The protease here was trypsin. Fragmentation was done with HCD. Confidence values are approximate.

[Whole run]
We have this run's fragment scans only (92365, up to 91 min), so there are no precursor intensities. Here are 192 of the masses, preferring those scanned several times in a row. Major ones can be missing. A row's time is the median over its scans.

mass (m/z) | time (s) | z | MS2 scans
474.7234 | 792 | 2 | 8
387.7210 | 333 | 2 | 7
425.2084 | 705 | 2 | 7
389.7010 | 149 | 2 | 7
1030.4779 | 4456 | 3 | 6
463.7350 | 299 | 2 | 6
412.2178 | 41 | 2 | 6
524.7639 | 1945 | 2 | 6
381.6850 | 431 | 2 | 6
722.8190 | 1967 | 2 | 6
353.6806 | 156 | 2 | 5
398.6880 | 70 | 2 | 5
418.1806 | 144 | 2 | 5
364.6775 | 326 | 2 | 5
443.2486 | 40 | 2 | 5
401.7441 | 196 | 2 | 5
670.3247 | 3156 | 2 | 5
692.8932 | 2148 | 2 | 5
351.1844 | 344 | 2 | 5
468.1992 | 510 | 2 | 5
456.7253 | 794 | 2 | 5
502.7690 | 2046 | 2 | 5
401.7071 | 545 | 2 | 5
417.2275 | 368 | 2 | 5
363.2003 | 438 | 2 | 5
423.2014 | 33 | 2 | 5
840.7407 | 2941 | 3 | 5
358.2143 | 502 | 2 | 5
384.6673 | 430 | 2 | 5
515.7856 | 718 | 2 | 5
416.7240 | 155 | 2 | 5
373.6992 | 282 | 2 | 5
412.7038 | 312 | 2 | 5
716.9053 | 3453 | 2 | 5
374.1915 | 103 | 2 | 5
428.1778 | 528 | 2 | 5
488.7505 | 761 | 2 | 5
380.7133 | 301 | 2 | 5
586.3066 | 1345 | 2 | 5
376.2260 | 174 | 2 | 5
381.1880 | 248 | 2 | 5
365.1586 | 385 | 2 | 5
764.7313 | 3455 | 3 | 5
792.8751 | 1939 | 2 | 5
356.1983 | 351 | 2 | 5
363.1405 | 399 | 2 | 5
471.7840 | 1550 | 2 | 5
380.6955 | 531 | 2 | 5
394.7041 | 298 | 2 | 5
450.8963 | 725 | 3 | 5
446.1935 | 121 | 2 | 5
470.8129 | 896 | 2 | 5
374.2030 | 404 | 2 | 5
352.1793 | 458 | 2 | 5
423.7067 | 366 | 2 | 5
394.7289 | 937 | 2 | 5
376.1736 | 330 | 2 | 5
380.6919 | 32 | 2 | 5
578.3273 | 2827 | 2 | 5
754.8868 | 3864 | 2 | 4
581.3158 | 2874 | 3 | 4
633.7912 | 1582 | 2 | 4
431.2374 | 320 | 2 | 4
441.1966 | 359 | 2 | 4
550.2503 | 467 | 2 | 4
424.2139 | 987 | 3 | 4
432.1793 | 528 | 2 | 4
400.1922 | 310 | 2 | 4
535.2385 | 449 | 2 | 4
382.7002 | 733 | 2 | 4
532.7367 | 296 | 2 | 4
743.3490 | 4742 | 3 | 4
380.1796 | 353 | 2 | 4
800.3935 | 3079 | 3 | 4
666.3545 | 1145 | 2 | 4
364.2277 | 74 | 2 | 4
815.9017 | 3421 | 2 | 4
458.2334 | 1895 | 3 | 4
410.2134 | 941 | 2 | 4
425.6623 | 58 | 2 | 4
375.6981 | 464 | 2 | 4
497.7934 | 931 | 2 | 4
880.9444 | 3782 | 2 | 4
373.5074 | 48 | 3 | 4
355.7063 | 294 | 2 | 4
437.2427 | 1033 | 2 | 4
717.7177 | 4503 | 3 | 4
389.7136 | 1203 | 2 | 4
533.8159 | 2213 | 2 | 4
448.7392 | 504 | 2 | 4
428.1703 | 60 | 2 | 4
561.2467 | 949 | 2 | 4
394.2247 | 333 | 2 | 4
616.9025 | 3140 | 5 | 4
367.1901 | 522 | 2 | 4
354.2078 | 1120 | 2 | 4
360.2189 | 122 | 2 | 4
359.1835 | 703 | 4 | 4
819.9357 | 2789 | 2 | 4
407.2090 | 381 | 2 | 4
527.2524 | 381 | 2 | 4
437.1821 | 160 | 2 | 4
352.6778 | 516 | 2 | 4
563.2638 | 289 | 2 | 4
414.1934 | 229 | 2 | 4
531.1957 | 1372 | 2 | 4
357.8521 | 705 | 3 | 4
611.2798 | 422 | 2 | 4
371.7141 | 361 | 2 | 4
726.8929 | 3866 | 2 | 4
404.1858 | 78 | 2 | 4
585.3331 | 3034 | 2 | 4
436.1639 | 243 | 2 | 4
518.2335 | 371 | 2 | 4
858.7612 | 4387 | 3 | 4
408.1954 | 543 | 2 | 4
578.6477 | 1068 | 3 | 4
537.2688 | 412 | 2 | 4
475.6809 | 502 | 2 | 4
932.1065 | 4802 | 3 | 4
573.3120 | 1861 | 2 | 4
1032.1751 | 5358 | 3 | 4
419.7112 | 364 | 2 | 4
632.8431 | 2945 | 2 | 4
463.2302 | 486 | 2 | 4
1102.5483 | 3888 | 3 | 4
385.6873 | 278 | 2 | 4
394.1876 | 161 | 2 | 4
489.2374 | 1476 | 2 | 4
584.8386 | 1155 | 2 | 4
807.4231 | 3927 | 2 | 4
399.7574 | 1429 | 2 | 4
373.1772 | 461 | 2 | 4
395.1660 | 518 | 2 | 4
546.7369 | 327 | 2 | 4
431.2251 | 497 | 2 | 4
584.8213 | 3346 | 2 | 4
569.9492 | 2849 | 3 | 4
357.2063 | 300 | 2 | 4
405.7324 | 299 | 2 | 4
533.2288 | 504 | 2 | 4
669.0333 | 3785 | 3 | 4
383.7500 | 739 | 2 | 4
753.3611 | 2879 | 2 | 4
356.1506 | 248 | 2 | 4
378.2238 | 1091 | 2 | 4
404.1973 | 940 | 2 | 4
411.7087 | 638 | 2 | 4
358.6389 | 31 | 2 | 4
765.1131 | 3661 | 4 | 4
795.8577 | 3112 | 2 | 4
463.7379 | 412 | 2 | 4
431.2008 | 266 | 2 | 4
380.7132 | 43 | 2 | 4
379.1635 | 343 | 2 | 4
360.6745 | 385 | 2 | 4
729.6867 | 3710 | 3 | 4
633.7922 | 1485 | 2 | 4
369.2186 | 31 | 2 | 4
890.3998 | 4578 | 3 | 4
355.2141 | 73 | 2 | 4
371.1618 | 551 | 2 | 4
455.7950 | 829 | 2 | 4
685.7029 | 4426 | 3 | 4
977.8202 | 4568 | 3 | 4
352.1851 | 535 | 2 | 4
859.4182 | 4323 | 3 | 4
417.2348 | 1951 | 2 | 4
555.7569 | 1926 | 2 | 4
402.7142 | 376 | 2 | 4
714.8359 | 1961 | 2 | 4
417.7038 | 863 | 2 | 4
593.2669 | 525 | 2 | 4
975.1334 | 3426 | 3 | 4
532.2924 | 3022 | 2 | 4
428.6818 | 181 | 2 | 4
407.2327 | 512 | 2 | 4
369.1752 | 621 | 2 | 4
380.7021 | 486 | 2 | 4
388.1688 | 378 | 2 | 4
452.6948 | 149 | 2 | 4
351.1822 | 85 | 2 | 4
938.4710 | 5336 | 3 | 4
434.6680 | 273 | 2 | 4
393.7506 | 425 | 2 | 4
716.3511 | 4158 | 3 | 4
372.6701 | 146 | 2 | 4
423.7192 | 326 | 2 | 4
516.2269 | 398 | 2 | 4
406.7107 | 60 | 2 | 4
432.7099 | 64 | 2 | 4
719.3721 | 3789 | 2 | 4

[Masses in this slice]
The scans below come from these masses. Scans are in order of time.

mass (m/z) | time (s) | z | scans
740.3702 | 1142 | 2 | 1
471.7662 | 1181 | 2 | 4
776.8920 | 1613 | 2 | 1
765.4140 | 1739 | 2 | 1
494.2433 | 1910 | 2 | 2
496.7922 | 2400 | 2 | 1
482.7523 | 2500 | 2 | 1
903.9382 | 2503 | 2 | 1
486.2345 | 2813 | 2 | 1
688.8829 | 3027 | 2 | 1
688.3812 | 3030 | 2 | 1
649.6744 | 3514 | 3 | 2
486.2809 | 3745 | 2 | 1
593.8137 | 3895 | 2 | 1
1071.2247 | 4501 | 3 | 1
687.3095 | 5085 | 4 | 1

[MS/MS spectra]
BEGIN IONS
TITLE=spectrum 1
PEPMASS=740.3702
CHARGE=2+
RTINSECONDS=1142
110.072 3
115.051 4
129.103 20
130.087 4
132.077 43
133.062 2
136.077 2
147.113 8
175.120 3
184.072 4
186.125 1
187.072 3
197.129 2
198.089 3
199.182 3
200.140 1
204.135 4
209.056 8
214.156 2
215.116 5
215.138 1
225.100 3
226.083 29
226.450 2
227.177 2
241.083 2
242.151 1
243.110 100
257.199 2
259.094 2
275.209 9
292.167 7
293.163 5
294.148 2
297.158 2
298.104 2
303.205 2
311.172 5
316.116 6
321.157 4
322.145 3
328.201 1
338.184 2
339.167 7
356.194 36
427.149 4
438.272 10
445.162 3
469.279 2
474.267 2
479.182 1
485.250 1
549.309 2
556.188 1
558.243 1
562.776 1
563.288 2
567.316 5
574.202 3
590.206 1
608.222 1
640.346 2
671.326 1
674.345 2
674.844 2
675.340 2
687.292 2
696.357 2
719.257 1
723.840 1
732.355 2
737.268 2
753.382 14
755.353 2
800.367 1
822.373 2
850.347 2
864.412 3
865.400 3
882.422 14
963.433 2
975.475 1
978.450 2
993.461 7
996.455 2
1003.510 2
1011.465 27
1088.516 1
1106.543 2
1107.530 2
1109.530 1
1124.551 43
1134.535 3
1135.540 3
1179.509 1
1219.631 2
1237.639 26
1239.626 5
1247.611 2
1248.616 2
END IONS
Best candidate: NQIIEEGEEYKK - 0.99
What each peak is:
y(1)-H2O 129.103
y(1)-NH3 130.087
imm Y 136.077
y(1) 147.113
int EG 187.072
int II-CO 199.182
int QI-CO 214.156
a(2) 215.116
b(2)-H2O 225.100
b(2)-NH3 226.083
int II 227.177
int EE-H2O 241.083
int QI 242.151
b(2) 243.110
y(2)-H2O 257.199
int EE 259.094
y(2) 275.209
int YK 292.167
int EEG-H2O 298.104
int EEG 316.116
a(3) 328.201
b(3)-H2O 338.184
b(3)-NH3 339.167
b(3) 356.194
y(3) 438.272
b(4) 469.279
int GEEY 479.182
y(4)-H2O 549.309
y(9)++ 562.776
y(4) 567.316
y(11)-H2O++ 674.345
y(11)-NH3++ 674.844
y(11)-NH3++ isotope 675.340
y(5) 696.357
y(6) 753.382
y(7)-H2O 864.412
y(7)-NH3 865.400
y(7) 882.422
y(8)-H2O 993.461
y(8) 1011.465
y(9)-H2O 1106.543
y(9)-NH3 1107.530
y(9) 1124.551
y(10)-H2O 1219.631
y(10) 1237.639

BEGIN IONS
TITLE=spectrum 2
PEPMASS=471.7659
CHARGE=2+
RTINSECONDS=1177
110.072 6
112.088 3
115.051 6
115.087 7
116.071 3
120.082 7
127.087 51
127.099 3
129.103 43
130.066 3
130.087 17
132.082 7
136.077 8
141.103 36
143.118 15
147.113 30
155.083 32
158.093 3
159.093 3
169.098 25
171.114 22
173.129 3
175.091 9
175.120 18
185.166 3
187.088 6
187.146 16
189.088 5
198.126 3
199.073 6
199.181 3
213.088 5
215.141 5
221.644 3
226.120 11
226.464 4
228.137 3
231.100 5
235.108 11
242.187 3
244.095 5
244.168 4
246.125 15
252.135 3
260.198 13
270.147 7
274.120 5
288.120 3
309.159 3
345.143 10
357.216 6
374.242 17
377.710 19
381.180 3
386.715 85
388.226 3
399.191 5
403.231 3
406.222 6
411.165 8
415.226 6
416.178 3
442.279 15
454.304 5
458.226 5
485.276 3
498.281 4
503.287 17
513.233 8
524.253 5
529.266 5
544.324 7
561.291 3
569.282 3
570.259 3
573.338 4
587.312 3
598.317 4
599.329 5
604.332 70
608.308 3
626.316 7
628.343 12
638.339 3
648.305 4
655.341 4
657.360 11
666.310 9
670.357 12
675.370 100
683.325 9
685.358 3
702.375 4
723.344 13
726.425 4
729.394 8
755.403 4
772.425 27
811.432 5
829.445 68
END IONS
Best candidate: IGPATENLK - 0.99
What each peak is:
int GP-CO 127.087
y(1)-H2O 129.103
y(1)-NH3 130.087
int PA-CO 141.103
a(2) 143.118
y(1) 147.113
int GP 155.083
int PA 169.098
b(2) 171.114
int TE-H2O 213.088
int GPA 226.120
int NL 228.137
int TE 231.100
y(2)-H2O 242.187
int EN 244.095
int PAT-H2O 252.135
y(2) 260.198
int PAT 270.147
int TEN 345.143
y(3)-NH3 357.216
y(3) 374.242
y(7)-H2O++ 377.710
y(7)++ 386.715
int PATE 399.191
y(8)-H2O++ 406.222
y(8)++ 415.226
int ATEN 416.178
int TENL 458.226
y(4)-H2O 485.276
y(4) 503.287
int PATEN 513.233
y(5)-NH3 587.312
y(5) 604.332
int PATENL 626.316
y(6)-H2O 657.360
b(7)-NH3 666.310
y(6) 675.370
y(7)-NH3 755.403
y(7) 772.425
y(8)-H2O 811.432
y(8) 829.445

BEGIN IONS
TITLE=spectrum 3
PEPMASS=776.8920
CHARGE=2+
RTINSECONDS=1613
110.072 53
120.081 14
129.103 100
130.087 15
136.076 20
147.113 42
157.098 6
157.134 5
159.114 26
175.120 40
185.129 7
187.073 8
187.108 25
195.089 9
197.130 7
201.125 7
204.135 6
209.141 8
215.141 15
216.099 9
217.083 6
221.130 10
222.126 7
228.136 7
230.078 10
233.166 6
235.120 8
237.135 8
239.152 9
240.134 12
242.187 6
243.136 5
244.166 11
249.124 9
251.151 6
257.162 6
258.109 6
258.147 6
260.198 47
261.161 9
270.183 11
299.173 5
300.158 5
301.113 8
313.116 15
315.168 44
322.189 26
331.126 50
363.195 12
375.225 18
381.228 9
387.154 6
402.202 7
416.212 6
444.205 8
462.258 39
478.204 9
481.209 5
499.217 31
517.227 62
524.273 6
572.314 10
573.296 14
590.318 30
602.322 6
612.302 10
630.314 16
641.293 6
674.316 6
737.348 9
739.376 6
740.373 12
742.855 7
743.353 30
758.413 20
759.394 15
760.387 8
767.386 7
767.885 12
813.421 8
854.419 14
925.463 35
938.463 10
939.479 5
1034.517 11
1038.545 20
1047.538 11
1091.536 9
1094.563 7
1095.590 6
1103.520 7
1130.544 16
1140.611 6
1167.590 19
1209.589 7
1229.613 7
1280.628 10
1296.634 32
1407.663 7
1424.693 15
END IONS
Best candidate: KQEEIANSMYLAR - 0.99
What each peak is:
imm Y 136.076
y(1) 175.120
b(2)-H2O 239.152
b(2)-NH3 240.134
b(2) 257.162
y(6) 740.373
prec-H2O++ 767.885
b(7) 813.421
y(7) 854.419
y(8) 925.463
y(9) 1038.545
y(10) 1167.590
y(11) 1296.634
y(12)-NH3 1407.663
y(12) 1424.693

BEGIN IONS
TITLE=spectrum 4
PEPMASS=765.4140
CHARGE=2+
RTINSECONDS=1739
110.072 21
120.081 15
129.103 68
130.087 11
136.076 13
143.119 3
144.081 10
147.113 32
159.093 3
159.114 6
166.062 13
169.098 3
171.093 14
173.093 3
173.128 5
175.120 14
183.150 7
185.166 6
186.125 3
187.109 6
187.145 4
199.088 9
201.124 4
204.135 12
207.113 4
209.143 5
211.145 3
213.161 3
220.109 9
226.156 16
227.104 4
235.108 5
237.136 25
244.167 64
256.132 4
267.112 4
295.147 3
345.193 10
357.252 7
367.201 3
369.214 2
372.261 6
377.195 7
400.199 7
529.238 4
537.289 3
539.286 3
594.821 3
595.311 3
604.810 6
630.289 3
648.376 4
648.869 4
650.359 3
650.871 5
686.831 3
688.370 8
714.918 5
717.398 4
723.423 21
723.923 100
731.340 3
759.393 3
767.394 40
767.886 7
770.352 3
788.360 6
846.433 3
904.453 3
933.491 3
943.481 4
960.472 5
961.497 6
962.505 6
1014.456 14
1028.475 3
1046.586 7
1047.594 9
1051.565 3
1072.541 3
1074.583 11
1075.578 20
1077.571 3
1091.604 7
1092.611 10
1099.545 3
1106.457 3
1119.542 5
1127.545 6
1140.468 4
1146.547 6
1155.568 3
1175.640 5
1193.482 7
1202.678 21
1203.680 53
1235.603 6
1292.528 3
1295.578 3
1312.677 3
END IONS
Best candidate: VLEHETYTVTPIK - 0.80 or VLEHETYTVTIPK - 0.10
These differ by one swap of neighbours.
What each peak is, assuming the first:
imm H 110.072
y(1)-H2O 129.103
y(1)-NH3 130.087
imm Y 136.076
y(1) 147.113
a(2) 185.166
b(2) 213.161
y(3) 357.252
y(10)++ 594.821
y(9) 1051.565
b(9) 1072.541
b(10)-H2O 1155.568

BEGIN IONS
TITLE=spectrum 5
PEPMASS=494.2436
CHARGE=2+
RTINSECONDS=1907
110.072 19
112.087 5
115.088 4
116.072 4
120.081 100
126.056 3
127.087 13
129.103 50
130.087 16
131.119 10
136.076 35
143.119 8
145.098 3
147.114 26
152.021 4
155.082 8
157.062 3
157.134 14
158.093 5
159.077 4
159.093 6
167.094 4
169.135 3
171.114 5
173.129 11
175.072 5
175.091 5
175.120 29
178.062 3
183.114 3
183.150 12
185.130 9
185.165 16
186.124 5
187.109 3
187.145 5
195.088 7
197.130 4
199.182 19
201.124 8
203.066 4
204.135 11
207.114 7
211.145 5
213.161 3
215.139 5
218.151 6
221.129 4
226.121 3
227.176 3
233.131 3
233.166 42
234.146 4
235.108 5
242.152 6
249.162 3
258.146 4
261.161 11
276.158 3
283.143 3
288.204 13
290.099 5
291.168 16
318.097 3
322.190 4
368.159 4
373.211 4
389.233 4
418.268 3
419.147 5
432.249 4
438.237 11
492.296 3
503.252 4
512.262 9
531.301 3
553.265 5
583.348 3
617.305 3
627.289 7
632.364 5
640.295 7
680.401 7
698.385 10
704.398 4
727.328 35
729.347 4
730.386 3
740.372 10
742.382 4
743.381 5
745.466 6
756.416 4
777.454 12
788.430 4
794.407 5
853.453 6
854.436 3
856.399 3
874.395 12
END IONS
Best candidate: LFSSDFSGK - 0.99
What each peak is:
imm F 120.081
y(1)-H2O 129.103
y(1)-NH3 130.087
y(1) 147.114
y(2)-H2O 186.124
y(2)-NH3 187.109
y(2) 204.135
a(2) 233.166
b(2) 261.161
int SSD 290.099
y(3) 291.168
y(4) 438.237
y(5) 553.265
y(6) 640.295
y(7) 727.328
y(8) 874.395

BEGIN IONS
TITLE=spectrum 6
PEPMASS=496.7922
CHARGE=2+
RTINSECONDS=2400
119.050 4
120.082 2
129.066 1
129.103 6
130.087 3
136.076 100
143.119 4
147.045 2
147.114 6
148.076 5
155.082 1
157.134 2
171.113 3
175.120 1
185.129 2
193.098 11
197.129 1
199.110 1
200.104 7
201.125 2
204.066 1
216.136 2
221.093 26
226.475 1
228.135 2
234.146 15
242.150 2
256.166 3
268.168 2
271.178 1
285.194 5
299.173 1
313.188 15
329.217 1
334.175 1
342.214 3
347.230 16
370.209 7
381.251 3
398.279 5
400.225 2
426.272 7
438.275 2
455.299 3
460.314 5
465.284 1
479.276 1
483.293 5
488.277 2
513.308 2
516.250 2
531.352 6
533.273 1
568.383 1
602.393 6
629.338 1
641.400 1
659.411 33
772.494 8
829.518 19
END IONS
Best candidate: YGLGAAILSK - 0.99
What each peak is:
int GA 129.066
y(1)-H2O 129.103
y(1)-NH3 130.087
imm Y 136.076
int GL-CO 143.119
y(1) 147.114
int AI-CO 157.134
int GL 171.113
int AI 185.129
a(2) 193.098
int GAA 200.104
int LS 201.125
y(2)-H2O 216.136
b(2) 221.093
int GLG 228.135
y(2) 234.146
int LGA 242.150
int AAI 256.166
int GLGA 299.173
int LGAA 313.188
y(3)-H2O 329.217
b(3) 334.175
y(3) 347.230
y(4) 460.314
prec-NH3++ 488.277
y(5) 531.352
b(6) 533.273
y(6) 602.393
y(7)-H2O 641.400
y(7) 659.411
y(8) 772.494
y(9) 829.518

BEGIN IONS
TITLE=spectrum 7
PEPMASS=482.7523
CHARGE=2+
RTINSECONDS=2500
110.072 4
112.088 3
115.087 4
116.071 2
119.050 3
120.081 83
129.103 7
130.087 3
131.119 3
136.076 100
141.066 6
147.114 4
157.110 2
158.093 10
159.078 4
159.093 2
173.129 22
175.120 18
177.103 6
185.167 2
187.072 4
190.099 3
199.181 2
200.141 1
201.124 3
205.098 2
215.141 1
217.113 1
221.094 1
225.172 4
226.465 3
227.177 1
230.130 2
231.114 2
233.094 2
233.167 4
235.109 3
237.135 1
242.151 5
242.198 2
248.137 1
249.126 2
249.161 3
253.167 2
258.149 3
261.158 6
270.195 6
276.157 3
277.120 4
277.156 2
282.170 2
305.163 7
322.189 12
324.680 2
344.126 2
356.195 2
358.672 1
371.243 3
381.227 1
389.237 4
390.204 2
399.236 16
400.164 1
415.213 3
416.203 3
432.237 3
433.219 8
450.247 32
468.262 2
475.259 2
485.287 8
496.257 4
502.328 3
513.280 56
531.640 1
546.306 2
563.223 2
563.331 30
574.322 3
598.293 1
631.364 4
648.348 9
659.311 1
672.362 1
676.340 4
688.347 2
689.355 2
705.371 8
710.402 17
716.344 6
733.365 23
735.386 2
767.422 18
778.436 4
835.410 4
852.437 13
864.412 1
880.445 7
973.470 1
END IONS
Best candidate: ADFELLEK - 0.99
What each peak is:
imm F 120.081
y(1)-H2O 129.103
y(1)-NH3 130.087
y(1) 147.114
a(2) 159.078
b(2) 187.072
y(2)-H2O 258.149
y(2) 276.157
y(3) 389.237
y(4) 502.328
y(5) 631.364
b(6) 689.355
y(6) 778.436

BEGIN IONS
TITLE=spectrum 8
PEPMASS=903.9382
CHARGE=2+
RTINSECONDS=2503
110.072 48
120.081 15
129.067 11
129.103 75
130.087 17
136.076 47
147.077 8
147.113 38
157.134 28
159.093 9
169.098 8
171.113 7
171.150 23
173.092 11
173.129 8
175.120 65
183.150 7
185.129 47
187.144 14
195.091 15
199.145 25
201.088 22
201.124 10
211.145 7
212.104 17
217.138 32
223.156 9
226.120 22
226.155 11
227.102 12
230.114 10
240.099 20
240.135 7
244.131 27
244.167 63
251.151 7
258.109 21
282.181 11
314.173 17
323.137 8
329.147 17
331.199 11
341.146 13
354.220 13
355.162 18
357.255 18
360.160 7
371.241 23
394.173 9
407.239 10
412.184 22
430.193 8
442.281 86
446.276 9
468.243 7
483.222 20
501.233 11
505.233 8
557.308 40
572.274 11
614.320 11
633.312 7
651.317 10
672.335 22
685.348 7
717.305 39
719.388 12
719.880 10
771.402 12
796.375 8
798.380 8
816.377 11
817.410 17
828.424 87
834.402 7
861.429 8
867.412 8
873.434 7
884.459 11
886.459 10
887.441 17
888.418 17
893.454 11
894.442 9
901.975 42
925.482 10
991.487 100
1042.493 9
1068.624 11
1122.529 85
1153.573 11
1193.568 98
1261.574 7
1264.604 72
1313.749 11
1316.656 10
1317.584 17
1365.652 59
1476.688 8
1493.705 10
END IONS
Best candidate: IAEQTAAMYGVDDAPVR - 0.99
What each peak is:
imm Y 136.076
a(2) 157.134
int AP 169.098
int TA 173.092
y(1) 175.120
b(2) 185.129
int AE 201.088
int QT-H2O 212.104
int TAA-H2O 226.120
int QT 230.114
int EQ-H2O 240.099
int TAA 244.131
int EQ 258.109
b(3) 314.173
int AEQ 329.147
y(3) 371.241
int AEQT 430.193
y(4) 442.281
y(5) 557.308
b(6) 614.320
y(6) 672.335
b(7) 685.348
y(7) 771.402
b(8)-H2O 798.380
y(8) 828.424
y(9) 991.487
y(10) 1122.529
y(11) 1193.568
y(12) 1264.604
y(13) 1365.652
y(14)-NH3 1476.688
y(14) 1493.705

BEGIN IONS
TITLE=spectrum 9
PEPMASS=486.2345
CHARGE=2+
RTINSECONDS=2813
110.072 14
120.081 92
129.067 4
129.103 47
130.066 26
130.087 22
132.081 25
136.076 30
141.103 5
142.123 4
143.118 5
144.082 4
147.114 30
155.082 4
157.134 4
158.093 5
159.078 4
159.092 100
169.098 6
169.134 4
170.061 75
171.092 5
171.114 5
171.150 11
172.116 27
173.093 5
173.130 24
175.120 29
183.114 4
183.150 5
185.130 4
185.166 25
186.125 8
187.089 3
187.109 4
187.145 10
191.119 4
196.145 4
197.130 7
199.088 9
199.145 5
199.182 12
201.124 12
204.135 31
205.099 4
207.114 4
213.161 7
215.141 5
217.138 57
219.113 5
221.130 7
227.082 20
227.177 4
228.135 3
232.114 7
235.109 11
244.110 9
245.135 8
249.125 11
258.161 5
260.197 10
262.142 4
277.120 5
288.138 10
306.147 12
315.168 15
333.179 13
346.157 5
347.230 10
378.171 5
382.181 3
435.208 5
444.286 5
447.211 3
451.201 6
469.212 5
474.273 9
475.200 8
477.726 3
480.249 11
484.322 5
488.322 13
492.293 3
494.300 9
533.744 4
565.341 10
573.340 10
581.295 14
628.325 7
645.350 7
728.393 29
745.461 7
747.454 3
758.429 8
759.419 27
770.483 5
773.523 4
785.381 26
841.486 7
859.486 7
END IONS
Best candidate: WGFTFEGK - 0.99
What each peak is:
imm F 120.081
y(1)-H2O 129.103
y(1)-NH3 130.087
y(1) 147.114
imm W 159.092
y(2)-H2O 186.125
y(2)-NH3 187.109
y(2) 204.135
y(4)-NH3++ 232.114
b(2) 244.110
int GFT-H2O 288.138
int GFT 306.147
y(3)-H2O 315.168
y(3) 333.179
prec-NH3++ 477.726
y(4) 480.249
y(5) 581.295
y(7) 785.381

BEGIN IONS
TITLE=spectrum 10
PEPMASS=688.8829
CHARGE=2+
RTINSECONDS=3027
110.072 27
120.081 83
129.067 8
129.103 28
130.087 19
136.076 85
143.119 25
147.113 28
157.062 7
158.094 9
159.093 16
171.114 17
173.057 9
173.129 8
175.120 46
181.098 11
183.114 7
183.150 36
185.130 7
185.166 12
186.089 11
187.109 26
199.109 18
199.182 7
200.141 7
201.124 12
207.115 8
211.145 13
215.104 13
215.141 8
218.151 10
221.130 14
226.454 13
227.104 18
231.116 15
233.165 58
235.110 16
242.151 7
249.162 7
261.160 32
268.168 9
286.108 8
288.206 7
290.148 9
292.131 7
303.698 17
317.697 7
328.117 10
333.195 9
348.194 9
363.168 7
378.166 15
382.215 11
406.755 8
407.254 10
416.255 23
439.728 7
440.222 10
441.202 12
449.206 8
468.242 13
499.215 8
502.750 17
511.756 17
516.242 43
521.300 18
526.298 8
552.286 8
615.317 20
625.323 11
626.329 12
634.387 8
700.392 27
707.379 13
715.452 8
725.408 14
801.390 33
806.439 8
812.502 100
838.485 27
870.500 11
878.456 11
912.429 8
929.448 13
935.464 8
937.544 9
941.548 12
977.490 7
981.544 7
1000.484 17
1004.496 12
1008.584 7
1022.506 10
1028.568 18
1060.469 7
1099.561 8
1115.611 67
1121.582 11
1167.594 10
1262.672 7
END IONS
Best candidate: IFSSEPSVLQLR as its M+1 isotope - 0.99
What each peak is:
imm F 120.081
y(1)-NH3 158.094
y(1) 175.120
a(2) 233.165
b(2) 261.160
y(2) 288.206
b(3) 348.194
y(7)++ 406.755
y(7)++ isotope 407.254
y(6) 715.452
y(7) 812.502
y(8) 941.548
y(9) 1028.568
y(10) 1115.611
y(11) 1262.672

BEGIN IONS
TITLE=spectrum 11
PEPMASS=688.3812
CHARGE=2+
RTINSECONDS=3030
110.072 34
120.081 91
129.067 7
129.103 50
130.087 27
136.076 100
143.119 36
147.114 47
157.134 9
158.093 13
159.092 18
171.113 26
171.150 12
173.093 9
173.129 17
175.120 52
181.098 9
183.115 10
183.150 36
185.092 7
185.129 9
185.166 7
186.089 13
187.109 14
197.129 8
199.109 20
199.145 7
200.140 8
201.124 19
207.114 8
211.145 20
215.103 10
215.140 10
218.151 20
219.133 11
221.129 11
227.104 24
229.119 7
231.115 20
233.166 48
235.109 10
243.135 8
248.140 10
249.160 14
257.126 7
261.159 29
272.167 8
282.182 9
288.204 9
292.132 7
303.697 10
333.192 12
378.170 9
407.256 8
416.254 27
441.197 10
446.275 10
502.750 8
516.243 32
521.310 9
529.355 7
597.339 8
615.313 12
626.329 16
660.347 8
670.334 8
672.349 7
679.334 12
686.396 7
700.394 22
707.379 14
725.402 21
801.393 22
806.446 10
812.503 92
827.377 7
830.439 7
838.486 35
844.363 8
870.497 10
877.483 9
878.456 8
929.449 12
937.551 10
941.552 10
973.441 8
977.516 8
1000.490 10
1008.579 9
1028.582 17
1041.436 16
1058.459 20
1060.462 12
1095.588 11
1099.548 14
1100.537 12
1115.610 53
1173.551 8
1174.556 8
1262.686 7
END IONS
Best candidate: IFSSEPSVLQLR - 0.99
What each peak is:
imm F 120.081
y(1)-NH3 158.093
y(1) 175.120
a(2) 233.166
b(2) 261.159
y(2) 288.204
y(3) 416.254
y(4) 529.355
y(7) 812.503
y(8) 941.552
y(9) 1028.582
y(10) 1115.610
y(11) 1262.686
Further peaks fit a co-eluting peptide: DVYAQWVPEDR [z=2] - b(2) 215.103, b(3) 378.170, y(4) 516.243, y(5) 615.313, y(6) 801.393, y(7) 929.449, y(8) 1000.490

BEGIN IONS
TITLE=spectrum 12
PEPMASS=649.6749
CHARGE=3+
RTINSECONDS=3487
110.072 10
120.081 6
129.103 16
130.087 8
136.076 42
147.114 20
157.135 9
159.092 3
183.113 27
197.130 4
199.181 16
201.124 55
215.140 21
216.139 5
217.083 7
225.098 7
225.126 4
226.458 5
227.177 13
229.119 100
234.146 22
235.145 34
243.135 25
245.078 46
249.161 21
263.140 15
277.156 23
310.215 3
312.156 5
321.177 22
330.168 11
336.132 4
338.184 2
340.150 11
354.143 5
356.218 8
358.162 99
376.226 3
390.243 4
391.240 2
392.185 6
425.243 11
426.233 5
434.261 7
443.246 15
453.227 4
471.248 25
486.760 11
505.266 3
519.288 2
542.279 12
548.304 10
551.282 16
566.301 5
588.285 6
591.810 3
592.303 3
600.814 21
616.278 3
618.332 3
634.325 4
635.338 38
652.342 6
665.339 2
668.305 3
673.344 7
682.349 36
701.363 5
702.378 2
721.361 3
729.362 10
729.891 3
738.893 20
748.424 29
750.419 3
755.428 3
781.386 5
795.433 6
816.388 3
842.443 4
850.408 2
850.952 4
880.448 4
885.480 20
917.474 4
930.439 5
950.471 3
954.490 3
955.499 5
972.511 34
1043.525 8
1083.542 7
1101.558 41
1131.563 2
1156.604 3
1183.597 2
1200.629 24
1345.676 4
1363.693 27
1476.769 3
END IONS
Best candidate: LDELIYVESHLSNLSSK - 0.99
What each peak is:
imm H 110.072
y(1)-H2O 129.103
y(1)-NH3 130.087
imm Y 136.076
y(1) 147.114
int LI-CO 199.181
a(2) 201.124
int EL-CO 215.140
int ES 217.083
int SH 225.098
int EL-H2O 225.126
int LI 227.177
b(2) 229.119
y(2) 234.146
int YV-CO 235.145
int EL 243.135
int DE 245.078
int IY-CO 249.161
int YV 263.140
int IY 277.156
y(3) 321.177
a(3) 330.168
int ESH-H2O 336.132
int SHL 338.184
b(3)-H2O 340.150
int ESH 354.143
int ELI 356.218
b(3) 358.162
int IYV 376.226
int LIY 390.243
int YVE 392.185
y(4) 434.261
y(8)++ 443.246
b(4) 471.248
y(9)++ 486.760
int IYVE 505.266
y(10)-H2O++ 542.279
y(5) 548.304
y(10)++ 551.282
y(11)-H2O++ 591.810
y(11)-NH3++ 592.303
y(11)++ 600.814
y(6) 635.338
y(12)-H2O++ 673.344
y(12)++ 682.349
y(13)-H2O++ 729.891
y(13)++ 738.893
y(7) 748.424
y(14)++ 795.433
y(15)-H2O++ 850.952
y(8) 885.480
y(16)++ 917.474
y(9)-NH3 955.499
y(9) 972.511
y(10)-H2O 1083.542
y(10) 1101.558
y(11)-NH3 1183.597
y(11) 1200.629
y(12)-H2O 1345.676
y(12) 1363.693
y(13) 1476.769

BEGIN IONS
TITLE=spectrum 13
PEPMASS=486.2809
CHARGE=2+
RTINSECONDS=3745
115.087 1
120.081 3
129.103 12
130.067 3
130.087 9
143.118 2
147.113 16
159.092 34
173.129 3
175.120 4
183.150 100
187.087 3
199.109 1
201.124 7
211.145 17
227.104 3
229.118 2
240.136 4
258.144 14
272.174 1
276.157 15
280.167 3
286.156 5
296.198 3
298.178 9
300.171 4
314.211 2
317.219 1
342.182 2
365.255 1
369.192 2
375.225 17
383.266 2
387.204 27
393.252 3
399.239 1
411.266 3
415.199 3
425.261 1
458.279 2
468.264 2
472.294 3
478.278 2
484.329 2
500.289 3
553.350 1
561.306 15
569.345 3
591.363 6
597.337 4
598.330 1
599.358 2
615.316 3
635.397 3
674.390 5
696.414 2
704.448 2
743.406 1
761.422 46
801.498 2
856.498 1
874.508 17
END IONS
Best candidate: PISLWVEK - 0.99
What each peak is:
y(1)-H2O 129.103
y(1)-NH3 130.087
y(1) 147.113
imm W 159.092
int IS-CO 173.129
a(2) 183.150
int IS 201.124
b(2) 211.145
int VE 229.118
y(2)-H2O 258.144
y(2) 276.157
b(3)-H2O 280.167
int WV 286.156
int ISL-H2O 296.198
b(3) 298.178
int LW 300.171
int ISL 314.211
int SLW-H2O 369.192
y(3) 375.225
a(4) 383.266
int SLW 387.204
b(4)-H2O 393.252
int LWV 399.239
b(4) 411.266
int WVE 415.199
int ISLW 500.289
y(4) 561.306
a(5) 569.345
b(5) 597.337
y(5) 674.390
b(6) 696.414
y(6)-H2O 743.406
y(6) 761.422
y(7)-H2O 856.498
y(7) 874.508

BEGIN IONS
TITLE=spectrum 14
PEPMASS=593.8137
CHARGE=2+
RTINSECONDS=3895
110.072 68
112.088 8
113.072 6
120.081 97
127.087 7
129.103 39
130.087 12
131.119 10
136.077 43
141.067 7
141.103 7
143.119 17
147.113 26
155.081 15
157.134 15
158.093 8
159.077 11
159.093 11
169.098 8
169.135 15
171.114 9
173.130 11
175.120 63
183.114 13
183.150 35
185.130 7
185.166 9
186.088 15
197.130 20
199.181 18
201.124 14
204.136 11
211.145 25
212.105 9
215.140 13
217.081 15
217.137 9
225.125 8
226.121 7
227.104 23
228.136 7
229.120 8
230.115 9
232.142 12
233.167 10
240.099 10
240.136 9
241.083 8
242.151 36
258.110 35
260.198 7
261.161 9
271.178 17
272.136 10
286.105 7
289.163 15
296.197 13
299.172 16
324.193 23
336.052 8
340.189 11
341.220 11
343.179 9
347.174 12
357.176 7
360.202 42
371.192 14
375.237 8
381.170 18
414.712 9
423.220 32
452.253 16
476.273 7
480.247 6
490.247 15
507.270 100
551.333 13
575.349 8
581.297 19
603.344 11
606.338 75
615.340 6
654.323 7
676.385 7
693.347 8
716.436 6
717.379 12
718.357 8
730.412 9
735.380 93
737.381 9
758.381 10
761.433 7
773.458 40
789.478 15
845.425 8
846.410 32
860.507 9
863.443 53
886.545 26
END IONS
Best candidate: (-17.03)-QVIQEVFANR - 0.99
What each peak is:
imm R-NH3 112.088
imm F 120.081
y(1)-NH3 158.093
y(1) 175.120
a(2) 183.114
int AN 186.088
int EV-CO 201.124
int EV 229.120
int QE-CO 230.115
int QE-H2O 240.099
int IQ 242.151
int QE 258.110
y(2)-NH3 272.136
y(2) 289.163
a(3) 296.197
b(3) 324.193
int VIQ 341.220
y(3) 360.202
int IQE 371.192
y(7)-H2O++ 423.220
b(4) 452.253
y(4)-NH3 490.247
y(4) 507.270
b(5) 581.297
y(5) 606.338
y(6)-H2O 717.379
y(6)-NH3 718.357
y(6) 735.380
y(7)-H2O 845.425
y(7)-NH3 846.410
y(7) 863.443

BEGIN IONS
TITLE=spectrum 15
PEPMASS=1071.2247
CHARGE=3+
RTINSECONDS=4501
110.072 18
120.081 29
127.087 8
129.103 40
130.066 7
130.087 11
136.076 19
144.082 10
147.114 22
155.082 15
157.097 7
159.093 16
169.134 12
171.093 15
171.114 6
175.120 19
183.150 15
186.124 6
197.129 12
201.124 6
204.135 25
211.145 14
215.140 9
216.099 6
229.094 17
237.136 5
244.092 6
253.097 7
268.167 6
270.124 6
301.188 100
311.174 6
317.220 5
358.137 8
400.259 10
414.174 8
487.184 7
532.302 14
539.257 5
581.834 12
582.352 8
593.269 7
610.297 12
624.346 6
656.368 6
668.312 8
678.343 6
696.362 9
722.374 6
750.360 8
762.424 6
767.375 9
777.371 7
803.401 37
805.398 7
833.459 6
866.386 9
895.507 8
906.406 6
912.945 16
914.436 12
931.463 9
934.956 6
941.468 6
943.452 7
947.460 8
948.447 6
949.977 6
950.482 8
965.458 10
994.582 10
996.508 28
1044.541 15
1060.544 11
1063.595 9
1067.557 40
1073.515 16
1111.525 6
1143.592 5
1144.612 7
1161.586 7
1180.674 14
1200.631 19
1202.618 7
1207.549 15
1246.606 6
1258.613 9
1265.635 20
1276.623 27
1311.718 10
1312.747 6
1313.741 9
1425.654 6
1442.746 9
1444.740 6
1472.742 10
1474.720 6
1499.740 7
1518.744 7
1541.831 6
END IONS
Best candidate: AAIRPDTGLVSVMMVNNEIGVIQPMEEIGK - 0.99
What each peak is:
y(1)-H2O 129.103
y(1)-NH3 130.087
y(1) 147.114
y(2)-H2O 186.124
y(2) 204.135
y(3) 317.220
int NNE 358.137
b(11)-H2O++ 532.302
b(12)-H2O++ 581.834
b(6) 624.346
b(13)++ 656.368
b(15)-H2O++ 762.424
y(7) 803.401
b(9) 895.507
y(8)-NH3 914.436
y(8) 931.463
b(18)-NH3++ 941.468
b(18)++ 949.977
b(18)++ isotope 950.482
b(10) 994.582
y(9) 1044.541
b(11)-H2O 1063.595
y(10) 1143.592
b(12) 1180.674
y(11) 1200.631
b(13) 1311.718
y(12) 1313.741
b(14) 1442.746
b(15) 1541.831

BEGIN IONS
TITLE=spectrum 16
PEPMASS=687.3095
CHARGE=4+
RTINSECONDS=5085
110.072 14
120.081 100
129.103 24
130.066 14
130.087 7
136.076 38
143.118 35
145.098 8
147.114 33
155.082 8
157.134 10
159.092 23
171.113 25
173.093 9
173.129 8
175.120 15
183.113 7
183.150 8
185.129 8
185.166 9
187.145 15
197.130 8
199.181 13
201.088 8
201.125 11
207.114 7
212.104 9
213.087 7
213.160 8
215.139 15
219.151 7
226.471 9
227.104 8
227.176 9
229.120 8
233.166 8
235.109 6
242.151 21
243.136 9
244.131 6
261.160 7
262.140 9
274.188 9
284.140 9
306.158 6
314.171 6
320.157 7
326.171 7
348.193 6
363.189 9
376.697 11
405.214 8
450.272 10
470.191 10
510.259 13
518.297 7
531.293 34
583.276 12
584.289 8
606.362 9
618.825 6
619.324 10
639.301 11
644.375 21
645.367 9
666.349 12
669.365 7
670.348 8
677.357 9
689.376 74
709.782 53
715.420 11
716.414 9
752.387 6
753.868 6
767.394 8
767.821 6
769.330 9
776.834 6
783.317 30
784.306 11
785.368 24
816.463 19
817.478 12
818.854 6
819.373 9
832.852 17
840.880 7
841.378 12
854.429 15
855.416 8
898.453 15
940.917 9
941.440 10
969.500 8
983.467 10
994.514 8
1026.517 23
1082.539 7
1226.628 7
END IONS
Best candidate: NPEEIPWAEAGADFVVESTGVFTDK with a calcium ion in place of two protons (+37.947 Da) (unlocalised) - 0.90
What each peak is:
imm F 120.081
y(1)-H2O 129.103
y(1)-NH3 130.087
y(1) 147.114
imm W 159.092
y(3)-H2O++ 173.093
b(2) 212.104
y(2)-H2O 244.131
y(2) 262.140
int VFT 348.193
y(3) 363.189
int TGVF 405.214
b(4) 470.191
y(4) 510.259
b(5) 583.276
y(6) 666.349
y(7) 767.394
y(16)++ 840.880
y(16)++ isotope 841.378
y(8) 854.429
y(18)++ 940.917
y(9) 983.467
y(10) 1082.539

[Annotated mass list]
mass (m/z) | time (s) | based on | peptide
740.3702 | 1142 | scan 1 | NQIIEEGEEYKK
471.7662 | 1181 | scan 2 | IGPATENLK
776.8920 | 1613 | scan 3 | KQEEIANSMYLAR
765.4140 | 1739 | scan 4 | VLEHETYTVTPIK (uncertain)
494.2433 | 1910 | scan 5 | LFSSDFSGK
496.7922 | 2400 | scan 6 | YGLGAAILSK
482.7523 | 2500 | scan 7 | ADFELLEK
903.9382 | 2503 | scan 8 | IAEQTAAMYGVDDAPVR
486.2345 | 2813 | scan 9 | WGFTFEGK
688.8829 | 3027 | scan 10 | IFSSEPSVLQLR as its M+1 isotope
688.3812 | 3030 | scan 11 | IFSSEPSVLQLR
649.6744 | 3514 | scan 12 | LDELIYVESHLSNLSSK
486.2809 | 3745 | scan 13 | PISLWVEK
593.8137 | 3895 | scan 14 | (-17.03)-QVIQEVFANR
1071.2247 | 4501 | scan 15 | AAIRPDTGLVSVMMVNNEIGVIQPMEEIGK
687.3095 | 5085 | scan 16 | NPEEIPWAEAGADFVVESTGVFTDK with a calcium ion in place of two protons (+37.947 Da) (unlocalised)